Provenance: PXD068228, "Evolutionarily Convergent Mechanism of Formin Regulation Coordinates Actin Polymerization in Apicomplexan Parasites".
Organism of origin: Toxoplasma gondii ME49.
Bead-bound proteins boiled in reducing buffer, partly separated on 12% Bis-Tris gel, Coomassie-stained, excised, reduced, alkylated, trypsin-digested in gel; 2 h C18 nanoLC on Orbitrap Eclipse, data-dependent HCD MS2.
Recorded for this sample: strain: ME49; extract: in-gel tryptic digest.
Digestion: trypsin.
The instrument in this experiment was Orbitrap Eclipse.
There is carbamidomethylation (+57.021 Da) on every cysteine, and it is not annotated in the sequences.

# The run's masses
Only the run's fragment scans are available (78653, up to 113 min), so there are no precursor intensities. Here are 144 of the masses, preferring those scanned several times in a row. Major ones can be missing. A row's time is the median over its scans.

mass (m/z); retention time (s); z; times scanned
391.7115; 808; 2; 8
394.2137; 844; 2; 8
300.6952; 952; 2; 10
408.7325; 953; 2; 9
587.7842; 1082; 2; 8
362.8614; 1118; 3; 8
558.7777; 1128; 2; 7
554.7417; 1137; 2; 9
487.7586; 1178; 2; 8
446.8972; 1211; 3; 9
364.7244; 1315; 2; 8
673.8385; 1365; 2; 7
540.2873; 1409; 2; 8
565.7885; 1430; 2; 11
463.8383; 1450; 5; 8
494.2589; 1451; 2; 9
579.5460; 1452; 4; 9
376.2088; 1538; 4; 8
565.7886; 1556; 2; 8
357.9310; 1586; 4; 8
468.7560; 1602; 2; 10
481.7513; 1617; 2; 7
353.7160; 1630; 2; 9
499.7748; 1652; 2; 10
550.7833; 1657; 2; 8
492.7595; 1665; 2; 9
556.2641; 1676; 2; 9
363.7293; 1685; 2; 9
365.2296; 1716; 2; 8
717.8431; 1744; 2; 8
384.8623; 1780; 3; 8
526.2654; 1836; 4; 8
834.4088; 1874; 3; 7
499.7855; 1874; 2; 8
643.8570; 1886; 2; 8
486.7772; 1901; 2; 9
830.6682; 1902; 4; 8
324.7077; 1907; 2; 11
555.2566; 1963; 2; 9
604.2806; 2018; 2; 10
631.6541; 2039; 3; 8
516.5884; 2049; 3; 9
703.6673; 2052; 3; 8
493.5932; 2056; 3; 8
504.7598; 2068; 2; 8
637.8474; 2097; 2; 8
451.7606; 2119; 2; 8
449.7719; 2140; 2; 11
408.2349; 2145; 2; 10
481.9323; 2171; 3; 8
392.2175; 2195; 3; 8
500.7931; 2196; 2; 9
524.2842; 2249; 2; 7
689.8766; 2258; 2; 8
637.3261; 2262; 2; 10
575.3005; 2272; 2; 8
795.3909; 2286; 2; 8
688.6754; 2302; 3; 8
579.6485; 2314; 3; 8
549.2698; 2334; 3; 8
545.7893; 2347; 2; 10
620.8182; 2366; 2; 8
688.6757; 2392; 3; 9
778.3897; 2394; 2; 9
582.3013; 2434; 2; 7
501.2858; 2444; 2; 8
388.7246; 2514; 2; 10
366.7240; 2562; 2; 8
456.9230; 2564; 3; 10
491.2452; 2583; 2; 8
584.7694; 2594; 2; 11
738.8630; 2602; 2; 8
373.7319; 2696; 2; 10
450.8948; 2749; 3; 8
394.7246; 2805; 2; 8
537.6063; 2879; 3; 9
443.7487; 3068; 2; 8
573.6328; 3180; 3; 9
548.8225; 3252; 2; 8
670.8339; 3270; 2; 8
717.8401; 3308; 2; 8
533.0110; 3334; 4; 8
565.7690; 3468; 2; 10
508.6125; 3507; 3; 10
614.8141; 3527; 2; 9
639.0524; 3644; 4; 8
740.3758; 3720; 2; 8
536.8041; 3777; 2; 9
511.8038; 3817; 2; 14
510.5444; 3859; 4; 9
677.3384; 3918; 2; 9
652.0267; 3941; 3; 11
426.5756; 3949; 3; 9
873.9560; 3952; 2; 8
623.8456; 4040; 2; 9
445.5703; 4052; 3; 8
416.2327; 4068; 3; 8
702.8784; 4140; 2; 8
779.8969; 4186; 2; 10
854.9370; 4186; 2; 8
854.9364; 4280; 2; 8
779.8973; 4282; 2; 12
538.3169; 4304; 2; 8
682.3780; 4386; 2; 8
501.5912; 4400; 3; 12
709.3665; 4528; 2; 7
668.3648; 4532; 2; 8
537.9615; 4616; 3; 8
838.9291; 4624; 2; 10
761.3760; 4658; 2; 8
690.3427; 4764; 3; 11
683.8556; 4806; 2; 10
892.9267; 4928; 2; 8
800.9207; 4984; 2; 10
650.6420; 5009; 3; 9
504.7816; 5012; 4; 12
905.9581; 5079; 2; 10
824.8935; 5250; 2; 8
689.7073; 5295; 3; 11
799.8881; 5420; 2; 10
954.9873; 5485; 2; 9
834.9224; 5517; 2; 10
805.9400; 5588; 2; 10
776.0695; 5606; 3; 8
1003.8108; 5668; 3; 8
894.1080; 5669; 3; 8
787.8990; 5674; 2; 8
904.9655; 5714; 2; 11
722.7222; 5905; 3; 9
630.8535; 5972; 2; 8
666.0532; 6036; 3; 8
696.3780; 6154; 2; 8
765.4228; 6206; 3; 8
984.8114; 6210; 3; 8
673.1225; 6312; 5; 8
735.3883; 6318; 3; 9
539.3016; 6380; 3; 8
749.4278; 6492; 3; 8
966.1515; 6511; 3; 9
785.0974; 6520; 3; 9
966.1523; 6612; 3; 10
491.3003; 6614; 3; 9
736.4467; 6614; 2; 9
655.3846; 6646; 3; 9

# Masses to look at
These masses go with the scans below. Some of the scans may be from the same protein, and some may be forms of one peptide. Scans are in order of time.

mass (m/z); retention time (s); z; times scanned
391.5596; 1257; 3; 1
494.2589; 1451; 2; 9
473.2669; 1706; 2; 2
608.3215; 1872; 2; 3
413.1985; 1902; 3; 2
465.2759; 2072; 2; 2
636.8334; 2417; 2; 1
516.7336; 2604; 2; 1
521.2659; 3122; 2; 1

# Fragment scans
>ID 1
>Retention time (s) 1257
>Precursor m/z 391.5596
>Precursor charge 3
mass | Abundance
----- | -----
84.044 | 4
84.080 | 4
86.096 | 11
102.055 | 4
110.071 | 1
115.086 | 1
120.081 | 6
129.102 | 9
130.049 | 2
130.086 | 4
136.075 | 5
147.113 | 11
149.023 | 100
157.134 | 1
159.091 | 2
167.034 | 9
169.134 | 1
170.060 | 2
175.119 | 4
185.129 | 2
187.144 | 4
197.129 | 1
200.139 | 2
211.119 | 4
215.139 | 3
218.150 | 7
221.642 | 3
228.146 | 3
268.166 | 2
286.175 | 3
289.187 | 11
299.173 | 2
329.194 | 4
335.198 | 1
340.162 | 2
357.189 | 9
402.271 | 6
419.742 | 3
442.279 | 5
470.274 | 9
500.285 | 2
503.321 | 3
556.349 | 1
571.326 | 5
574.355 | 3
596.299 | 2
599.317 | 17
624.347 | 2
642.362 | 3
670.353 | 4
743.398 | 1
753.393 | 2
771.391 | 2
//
Peptide candidates: {"ARELEATIAAK": "99%"}
Peak assignments: 84.044 (E-H2O immonium); 84.080 (K-NH3 immonium); 86.096 (L/I immonium); 102.055 (E immonium); 129.102 (y1-H2O); 130.086 (y1-NH3); 147.113 (y1); 200.139 (y2-H2O); 211.119 (b2-NH3); 218.150 (y2); 228.146 (b2); 268.166 (int. ATI-H2O); 286.175 (int. ATI); 289.187 (y3); 329.194 (a3); 340.162 (b3-NH3); 357.189 (b3); 402.271 (y4); 442.279 (a4); 470.274 (b4); 503.321 (y5); 556.349 (y6-H2O); 574.355 (y6); 599.317 (b5); 642.362 (a6); 670.353 (b6); 753.393 (b7-H2O); 771.391 (b7)

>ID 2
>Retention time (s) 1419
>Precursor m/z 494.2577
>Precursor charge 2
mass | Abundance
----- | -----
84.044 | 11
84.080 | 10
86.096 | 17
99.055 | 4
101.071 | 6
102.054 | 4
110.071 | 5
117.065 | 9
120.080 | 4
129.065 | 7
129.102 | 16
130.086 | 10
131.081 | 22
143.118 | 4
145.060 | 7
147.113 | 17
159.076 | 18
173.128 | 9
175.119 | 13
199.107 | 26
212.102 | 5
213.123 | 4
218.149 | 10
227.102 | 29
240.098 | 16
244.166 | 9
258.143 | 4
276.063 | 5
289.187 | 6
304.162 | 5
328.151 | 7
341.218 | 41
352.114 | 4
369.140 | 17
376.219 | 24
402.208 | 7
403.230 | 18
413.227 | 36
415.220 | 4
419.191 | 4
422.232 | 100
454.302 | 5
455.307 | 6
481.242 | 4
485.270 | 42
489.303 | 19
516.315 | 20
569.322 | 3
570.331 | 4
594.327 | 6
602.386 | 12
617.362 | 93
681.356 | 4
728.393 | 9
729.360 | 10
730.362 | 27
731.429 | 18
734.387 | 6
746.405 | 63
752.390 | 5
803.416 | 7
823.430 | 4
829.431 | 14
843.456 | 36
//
Peptide candidates: {"GSPETIVER": "99%"}
Peak assignments: 84.044 (E-H2O immonium); 86.096 (L/I immonium); 102.054 (E immonium); 117.065 (a2); 145.060 (b2); 175.119 (y1); 199.107 (int. PE-CO); 227.102 (int. PE); 304.162 (y2); 328.151 (int. PET); 403.230 (y3); 413.227 (y7-H2O(2+)); 422.232 (y7(2+)); 516.315 (y4); 617.362 (y5); 728.393 (y6-H2O); 746.405 (y6); 843.456 (y7)
Likely co-fragmented peptide: SAVCDIPPK, charge 2, m/z 493.75; its peaks: 147.113 (y1); 159.076 (b2); 244.166 (y2); 258.143 (b3); 341.218 (y3); 454.302 (y4); 729.360 (y6)

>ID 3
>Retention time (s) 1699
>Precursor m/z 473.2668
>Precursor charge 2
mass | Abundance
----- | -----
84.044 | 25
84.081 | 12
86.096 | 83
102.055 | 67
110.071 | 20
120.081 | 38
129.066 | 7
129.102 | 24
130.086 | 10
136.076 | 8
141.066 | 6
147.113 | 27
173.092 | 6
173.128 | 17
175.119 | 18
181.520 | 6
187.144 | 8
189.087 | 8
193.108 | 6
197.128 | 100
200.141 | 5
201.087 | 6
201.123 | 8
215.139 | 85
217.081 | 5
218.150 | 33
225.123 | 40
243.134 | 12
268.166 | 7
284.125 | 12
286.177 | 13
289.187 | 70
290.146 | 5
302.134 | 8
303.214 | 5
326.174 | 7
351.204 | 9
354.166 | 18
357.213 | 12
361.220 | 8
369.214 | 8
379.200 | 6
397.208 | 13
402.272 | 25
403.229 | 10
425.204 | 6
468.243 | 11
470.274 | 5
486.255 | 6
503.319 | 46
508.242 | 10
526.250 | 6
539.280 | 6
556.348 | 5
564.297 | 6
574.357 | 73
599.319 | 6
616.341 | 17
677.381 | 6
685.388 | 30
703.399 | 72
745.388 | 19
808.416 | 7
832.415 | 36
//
Relative to scan 1, this peptide measures about 227.14 Da lighter. Shared peaks include that scan's y1, y2, y3, y4, y5 and y6. Shifted by that mass: scan 1's b4 to 243.134 (b2 here).
Peptide candidates: {"ELEATIAAK": "99%"}
Peak assignments: 84.044 (E-H2O immonium); 84.081 (K-NH3 immonium); 86.096 (L/I immonium); 102.055 (a1); 129.102 (y1-H2O); 130.086 (y1-NH3); 147.113 (y1); 173.092 (int. AT); 200.141 (y2-H2O); 201.087 (int. EA); 201.123 (y2-NH3); 215.139 (a2); 218.150 (y2); 225.123 (b2-H2O); 243.134 (b2); 268.166 (int. ATI-H2O); 284.125 (int. EAT-H2O); 286.177 (int. ATI); 289.187 (y3); 302.134 (int. EAT); 354.166 (b3-H2O); 357.213 (int. ATIA); 402.272 (y4); 425.204 (b4-H2O); 503.319 (y5); 526.250 (b5-H2O); 556.348 (y6-H2O); 574.357 (y6); 685.388 (y7-H2O); 703.399 (y7)

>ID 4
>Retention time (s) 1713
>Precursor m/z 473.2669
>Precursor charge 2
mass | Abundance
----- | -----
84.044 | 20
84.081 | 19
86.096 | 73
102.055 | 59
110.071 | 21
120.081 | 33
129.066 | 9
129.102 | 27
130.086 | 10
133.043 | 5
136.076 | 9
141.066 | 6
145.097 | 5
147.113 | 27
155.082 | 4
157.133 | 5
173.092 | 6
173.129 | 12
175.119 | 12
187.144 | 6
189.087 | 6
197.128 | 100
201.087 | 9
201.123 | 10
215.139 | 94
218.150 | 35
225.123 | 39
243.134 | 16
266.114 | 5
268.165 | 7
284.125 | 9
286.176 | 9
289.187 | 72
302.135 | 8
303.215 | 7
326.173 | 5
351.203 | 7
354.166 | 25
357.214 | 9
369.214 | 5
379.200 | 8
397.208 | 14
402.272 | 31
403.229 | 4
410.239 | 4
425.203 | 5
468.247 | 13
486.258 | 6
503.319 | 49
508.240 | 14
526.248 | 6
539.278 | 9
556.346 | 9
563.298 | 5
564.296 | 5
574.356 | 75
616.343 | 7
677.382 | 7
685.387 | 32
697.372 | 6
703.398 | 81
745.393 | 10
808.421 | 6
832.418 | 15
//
The same precursor as scan 3 and at about the same time. The peaks in common include that scan's b2, y1, y2, y3, y4, y5, y6 and y7.
Peptide candidates: {"ELEATIAAK": "99%"}
Peak assignments: 84.044 (E-H2O immonium); 84.081 (K-NH3 immonium); 86.096 (L/I immonium); 102.055 (a1); 129.102 (y1-H2O); 130.086 (y1-NH3); 145.097 (int. AT-CO); 147.113 (y1); 155.082 (int. AT-H2O); 173.092 (int. AT); 201.087 (int. EA); 201.123 (y2-NH3); 215.139 (a2); 218.150 (y2); 225.123 (b2-H2O); 243.134 (b2); 268.165 (int. ATI-H2O); 284.125 (int. EAT-H2O); 286.176 (int. ATI); 289.187 (y3); 302.135 (int. EAT); 354.166 (b3-H2O); 357.214 (int. ATIA); 402.272 (y4); 425.203 (b4-H2O); 503.319 (y5); 526.248 (b5-H2O); 556.346 (y6-H2O); 574.356 (y6); 685.387 (y7-H2O); 703.398 (y7)

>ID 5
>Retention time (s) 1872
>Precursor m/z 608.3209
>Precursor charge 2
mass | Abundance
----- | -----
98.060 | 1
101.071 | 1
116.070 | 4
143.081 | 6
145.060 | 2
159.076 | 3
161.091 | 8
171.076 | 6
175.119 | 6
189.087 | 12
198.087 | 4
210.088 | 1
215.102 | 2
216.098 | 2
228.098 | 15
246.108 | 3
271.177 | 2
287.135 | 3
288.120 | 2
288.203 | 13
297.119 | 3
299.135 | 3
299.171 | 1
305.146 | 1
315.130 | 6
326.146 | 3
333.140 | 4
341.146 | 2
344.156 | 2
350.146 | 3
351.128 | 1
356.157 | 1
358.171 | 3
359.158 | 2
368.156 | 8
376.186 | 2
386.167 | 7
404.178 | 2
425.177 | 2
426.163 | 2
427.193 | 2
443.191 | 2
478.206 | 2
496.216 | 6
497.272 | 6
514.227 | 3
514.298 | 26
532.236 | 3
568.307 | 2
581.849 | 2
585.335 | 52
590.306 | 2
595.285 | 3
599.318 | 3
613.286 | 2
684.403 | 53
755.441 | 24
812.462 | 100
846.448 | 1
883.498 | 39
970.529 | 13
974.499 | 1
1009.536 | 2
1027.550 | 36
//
Peptide candidates: {"STGSAGAVAPELR": "99%"}
Peak assignments: 145.060 (int. GS); 159.076 (int. TG); 161.091 (a2); 171.076 (b2-H2O); 175.119 (y1); 189.087 (b2); 198.087 (int. GSA-H2O); 216.098 (int. GSA); 228.098 (b3-H2O); 246.108 (b3); 271.177 (y2-NH3); 287.135 (int. SAGA); 288.203 (y2); 299.171 (int. AGAV); 305.146 (a4); 315.130 (b4-H2O); 333.140 (b4); 386.167 (b5-H2O); 404.178 (b5); 443.191 (b6-H2O); 497.272 (y4-NH3); 514.227 (b7-H2O); 514.298 (y4); 532.236 (b7); 568.307 (y5-NH3); 585.335 (y5); 599.318 (prec-H2O(2+)); 684.403 (y6); 755.441 (y7); 812.462 (y8); 883.498 (y9); 970.529 (y10); 1009.536 (y11-H2O); 1027.550 (y11)

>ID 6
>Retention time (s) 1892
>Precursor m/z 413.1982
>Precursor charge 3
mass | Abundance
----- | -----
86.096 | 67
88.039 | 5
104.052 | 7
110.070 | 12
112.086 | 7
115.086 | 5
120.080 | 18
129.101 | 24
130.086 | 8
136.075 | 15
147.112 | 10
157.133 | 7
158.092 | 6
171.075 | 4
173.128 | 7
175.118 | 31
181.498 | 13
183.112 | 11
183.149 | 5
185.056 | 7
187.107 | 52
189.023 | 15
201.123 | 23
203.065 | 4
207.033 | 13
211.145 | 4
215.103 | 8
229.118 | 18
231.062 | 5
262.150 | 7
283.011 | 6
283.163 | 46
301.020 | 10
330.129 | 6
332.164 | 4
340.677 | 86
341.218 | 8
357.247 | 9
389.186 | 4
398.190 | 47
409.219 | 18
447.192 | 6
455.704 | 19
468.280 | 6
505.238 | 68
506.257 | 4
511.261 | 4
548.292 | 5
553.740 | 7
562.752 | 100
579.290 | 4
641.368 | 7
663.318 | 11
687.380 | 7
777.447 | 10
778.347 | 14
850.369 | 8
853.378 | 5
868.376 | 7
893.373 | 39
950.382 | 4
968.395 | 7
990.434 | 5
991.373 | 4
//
Peptide candidates: {"IDVDDDRFSR": "99%"}
Peak assignments: 86.096 (L/I immonium); 88.039 (D immonium); 112.086 (R-NH3 immonium); 120.080 (F immonium); 158.092 (y1-NH3); 175.118 (y1); 187.107 (int. DV-CO); 201.123 (a2); 203.065 (int. DD-CO); 215.103 (int. DV); 229.118 (b2); 231.062 (int. DD); 262.150 (y2); 283.163 (y4(2+)); 330.129 (int. DVD); 332.164 (y5-NH3(2+)); 340.677 (y5(2+)); 389.186 (y6-H2O(2+)); 398.190 (y6(2+)); 409.219 (y3); 447.192 (y7-NH3(2+)); 455.704 (y7(2+)); 505.238 (y8(2+)); 548.292 (y4-NH3); 553.740 (y9-H2O(2+)); 562.752 (y9(2+)); 663.318 (y5-NH3); 778.347 (y6-NH3); 893.373 (y7-NH3)

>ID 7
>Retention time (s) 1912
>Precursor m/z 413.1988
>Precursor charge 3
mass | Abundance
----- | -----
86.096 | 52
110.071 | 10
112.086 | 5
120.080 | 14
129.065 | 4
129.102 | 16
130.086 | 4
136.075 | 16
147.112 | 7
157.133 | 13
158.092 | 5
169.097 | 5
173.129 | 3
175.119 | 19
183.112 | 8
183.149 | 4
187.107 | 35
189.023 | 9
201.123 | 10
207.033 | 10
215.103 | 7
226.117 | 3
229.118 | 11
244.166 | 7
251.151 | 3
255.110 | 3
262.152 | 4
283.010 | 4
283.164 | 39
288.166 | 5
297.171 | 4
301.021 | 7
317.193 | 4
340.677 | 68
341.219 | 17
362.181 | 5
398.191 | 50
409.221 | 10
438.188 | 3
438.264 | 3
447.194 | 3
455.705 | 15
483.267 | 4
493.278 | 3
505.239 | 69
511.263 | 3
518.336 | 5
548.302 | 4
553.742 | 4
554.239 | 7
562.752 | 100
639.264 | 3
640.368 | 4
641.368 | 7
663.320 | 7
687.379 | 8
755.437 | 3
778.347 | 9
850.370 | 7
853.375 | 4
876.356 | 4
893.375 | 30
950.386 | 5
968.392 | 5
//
Same precursor as scan 6 and at about the same time. Recurring here: that scan's y2, y3, y4(2+), y5(2+), y6(2+), y7(2+), y8(2+) and y9(2+).
Peptide candidates: {"IDVDDDRFSR": "99%"}
Peak assignments: 86.096 (L/I immonium); 112.086 (R-NH3 immonium); 120.080 (F immonium); 158.092 (y1-NH3); 175.119 (y1); 187.107 (int. DV-CO); 201.123 (a2); 215.103 (int. DV); 229.118 (b2); 262.152 (y2); 283.164 (y4(2+)); 340.677 (y5(2+)); 398.191 (y6(2+)); 409.221 (y3); 447.194 (y7-NH3(2+)); 455.705 (y7(2+)); 505.239 (y8(2+)); 553.742 (y9-H2O(2+)); 554.239 (y9-NH3(2+)); 562.752 (y9(2+)); 663.320 (y5-NH3); 778.347 (y6-NH3); 893.375 (y7-NH3)

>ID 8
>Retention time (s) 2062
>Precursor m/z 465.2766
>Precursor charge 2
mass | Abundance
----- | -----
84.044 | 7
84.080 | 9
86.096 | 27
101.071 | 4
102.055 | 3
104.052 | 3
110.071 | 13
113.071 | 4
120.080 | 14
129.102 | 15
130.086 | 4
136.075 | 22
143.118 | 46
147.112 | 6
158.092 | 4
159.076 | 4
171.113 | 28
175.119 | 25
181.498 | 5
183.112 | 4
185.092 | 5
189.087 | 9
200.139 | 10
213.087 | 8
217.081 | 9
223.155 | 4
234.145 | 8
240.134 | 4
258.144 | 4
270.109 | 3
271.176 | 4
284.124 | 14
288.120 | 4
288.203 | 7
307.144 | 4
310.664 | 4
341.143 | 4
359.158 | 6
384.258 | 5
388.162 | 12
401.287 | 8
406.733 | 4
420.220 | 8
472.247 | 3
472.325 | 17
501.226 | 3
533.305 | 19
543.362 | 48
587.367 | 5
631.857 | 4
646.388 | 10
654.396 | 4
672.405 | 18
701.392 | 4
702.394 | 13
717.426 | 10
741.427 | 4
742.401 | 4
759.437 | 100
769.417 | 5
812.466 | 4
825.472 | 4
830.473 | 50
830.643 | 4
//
Peptide candidates: {"VASEAALLR": "99%"}
Peak assignments: 84.044 (E-H2O immonium); 86.096 (L/I immonium); 102.055 (E immonium); 143.118 (a2); 158.092 (y1-NH3); 159.076 (int. AS); 171.113 (b2); 175.119 (y1); 189.087 (int. SE-CO); 217.081 (int. SE); 240.134 (b3-H2O); 258.144 (b3); 270.109 (int. ASE-H2O); 271.176 (y2-NH3); 288.120 (int. ASE); 288.203 (y2); 359.158 (int. ASEA); 384.258 (y3-NH3); 401.287 (y3); 406.733 (y8-H2O(2+)); 472.325 (y4); 543.362 (y5); 654.396 (y6-H2O); 672.405 (y6); 741.427 (y7-H2O); 759.437 (y7); 812.466 (y8-H2O); 830.473 (y8)

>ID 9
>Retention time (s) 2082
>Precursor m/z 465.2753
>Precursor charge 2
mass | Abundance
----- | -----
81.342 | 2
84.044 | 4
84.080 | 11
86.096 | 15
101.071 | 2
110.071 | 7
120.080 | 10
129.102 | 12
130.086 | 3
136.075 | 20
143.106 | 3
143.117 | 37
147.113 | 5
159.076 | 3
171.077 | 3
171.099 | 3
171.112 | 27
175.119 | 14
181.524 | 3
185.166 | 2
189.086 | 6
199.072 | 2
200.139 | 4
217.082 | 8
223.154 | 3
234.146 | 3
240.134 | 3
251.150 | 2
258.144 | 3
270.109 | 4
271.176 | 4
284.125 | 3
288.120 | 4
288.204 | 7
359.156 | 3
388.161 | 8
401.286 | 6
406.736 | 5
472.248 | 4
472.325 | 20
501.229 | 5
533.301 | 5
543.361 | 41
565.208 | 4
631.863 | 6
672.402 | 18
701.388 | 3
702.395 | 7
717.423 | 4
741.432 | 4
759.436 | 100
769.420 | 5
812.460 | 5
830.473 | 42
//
Same precursor as scan 8 and at about the same time. The peaks in common include scan 8's y1, y2, y3, y4, y5, y6, y7 and y8.
Peptide candidates: {"VASEAALLR": "99%"}
Peak assignments: 84.044 (E-H2O immonium); 86.096 (L/I immonium); 143.117 (a2); 159.076 (int. AS); 171.112 (b2); 175.119 (y1); 189.086 (int. SE-CO); 199.072 (int. SE-H2O); 217.082 (int. SE); 240.134 (b3-H2O); 258.144 (b3); 270.109 (int. ASE-H2O); 271.176 (y2-NH3); 288.120 (int. ASE); 288.204 (y2); 359.156 (int. ASEA); 401.286 (y3); 406.736 (y8-H2O(2+)); 472.325 (y4); 543.361 (y5); 672.402 (y6); 741.432 (y7-H2O); 759.436 (y7); 812.460 (y8-H2O); 830.473 (y8)

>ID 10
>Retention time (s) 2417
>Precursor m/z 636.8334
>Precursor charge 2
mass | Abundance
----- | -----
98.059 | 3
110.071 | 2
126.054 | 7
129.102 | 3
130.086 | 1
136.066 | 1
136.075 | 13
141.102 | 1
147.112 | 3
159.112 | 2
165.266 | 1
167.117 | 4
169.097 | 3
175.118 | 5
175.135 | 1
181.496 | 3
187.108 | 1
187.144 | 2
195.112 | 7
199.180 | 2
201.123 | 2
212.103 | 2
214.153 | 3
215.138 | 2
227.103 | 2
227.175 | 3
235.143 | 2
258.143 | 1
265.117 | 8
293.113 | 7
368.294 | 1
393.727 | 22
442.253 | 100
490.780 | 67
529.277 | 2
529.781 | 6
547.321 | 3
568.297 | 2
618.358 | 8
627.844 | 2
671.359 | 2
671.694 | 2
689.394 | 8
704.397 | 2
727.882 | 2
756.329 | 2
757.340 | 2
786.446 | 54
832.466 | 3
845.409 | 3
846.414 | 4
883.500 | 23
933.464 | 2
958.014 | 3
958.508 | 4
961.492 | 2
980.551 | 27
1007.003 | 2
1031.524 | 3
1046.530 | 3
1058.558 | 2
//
Peptide candidates: {"YEPPPAASTALR": "99%"}
Peak assignments: 136.075 (Y immonium); 141.102 (int. PA-CO); 167.117 (int. PP-CO); 169.097 (int. PA); 175.118 (y1); 195.112 (int. PP); 227.103 (int. EP); 265.117 (a2); 293.113 (b2); 393.727 (y8(2+)); 442.253 (y9(2+)); 490.780 (y10(2+)); 547.321 (y5); 618.358 (y6); 689.394 (y7); 786.446 (y8); 883.500 (y9); 980.551 (y10)

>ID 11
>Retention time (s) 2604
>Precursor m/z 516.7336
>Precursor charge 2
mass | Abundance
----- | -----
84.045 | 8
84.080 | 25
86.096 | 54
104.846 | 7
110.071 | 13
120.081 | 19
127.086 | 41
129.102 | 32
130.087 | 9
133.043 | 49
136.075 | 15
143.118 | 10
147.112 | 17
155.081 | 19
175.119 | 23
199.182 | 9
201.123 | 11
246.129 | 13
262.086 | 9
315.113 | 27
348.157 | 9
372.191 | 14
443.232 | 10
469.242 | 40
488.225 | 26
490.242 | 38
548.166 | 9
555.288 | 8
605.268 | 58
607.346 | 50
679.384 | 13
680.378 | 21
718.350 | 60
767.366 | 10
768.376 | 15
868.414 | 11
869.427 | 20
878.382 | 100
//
Peptide candidates: {"GPCIDWER": "99%"}
Peak assignments: 84.045 (E-H2O immonium); 86.096 (L/I immonium); 127.086 (a2); 133.043 (C(cam) immonium); 155.081 (b2); 175.119 (y1); 315.113 (b3); 488.225 (y7(2+)); 490.242 (y3); 605.268 (y4); 718.350 (y5); 878.382 (y6)

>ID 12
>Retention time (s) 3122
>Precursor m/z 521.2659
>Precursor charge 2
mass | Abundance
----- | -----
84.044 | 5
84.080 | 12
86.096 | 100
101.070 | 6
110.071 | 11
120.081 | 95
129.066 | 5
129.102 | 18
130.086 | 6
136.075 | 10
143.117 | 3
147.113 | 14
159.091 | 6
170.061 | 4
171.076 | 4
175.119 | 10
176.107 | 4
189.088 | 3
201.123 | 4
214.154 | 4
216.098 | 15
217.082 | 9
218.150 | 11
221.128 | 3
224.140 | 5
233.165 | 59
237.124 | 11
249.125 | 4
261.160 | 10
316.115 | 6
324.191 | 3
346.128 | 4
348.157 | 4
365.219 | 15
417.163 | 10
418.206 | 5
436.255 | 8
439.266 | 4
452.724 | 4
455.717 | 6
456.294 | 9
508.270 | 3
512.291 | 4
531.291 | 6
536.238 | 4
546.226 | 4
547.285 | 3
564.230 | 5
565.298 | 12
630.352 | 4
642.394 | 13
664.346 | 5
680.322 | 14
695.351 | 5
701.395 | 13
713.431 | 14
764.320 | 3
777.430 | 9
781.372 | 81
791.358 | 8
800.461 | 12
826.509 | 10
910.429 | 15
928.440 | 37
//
Peptide candidates: {"IFTDEAFAK": "99%"}
Peak assignments: 84.044 (E-H2O immonium); 84.080 (K-NH3 immonium); 86.096 (L/I immonium); 120.081 (F immonium); 129.102 (y1-H2O); 130.086 (y1-NH3); 147.113 (y1); 189.088 (int. TD-CO); 201.123 (y2-NH3); 217.082 (int. TD); 218.150 (y2); 221.128 (int. FT-CO); 233.165 (a2); 249.125 (int. FT); 261.160 (b2); 316.115 (int. DEA); 348.157 (int. EAF); 365.219 (y3); 417.163 (int. TDEA); 436.255 (y4); 455.717 (y8-H2O(2+)); 547.285 (y5-H2O); 565.298 (y5); 680.322 (y6); 781.372 (y7); 910.429 (y8-H2O); 928.440 (y8)

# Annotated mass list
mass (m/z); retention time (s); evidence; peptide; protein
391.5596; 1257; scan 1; ARELEATIAAK; Lectin family protein (S8F149)
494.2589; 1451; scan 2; GSPETIVER; NUC153 domain-containing protein (S8F4R1)
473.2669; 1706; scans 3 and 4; ELEATIAAK; Lectin family protein (S8F149)
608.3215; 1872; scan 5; STGSAGAVAPELR; Lectin family protein (S8F149)
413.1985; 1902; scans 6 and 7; IDVDDDRFSR; NUC153 domain-containing protein (S8F4R1)
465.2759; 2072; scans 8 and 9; VASEAALLR; NUC153 domain-containing protein (S8F4R1)
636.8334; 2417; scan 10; YEPPPAASTALR; NUC153 domain-containing protein (S8F4R1)
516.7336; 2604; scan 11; GPCIDWER; NUC153 domain-containing protein (S8F4R1)
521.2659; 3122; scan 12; IFTDEAFAK; NUC153 domain-containing protein (S8F4R1)

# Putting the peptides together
- Scans 1, 3, 4 and 5: 3 peptides of Lectin family protein (TGME49_258950, S8F149). These scans cover residues 583-595 and 601-611 of its 646 residues.
- Scans 2, 6, 7, 8, 9, 10, 11 and 12: 6 peptides of NUC153 domain-containing protein (TGME49_271100, S8F4R1). These scans cover residues 145-153, 354-362, 382-389, 558-578 and 900-909 of its 995 residues.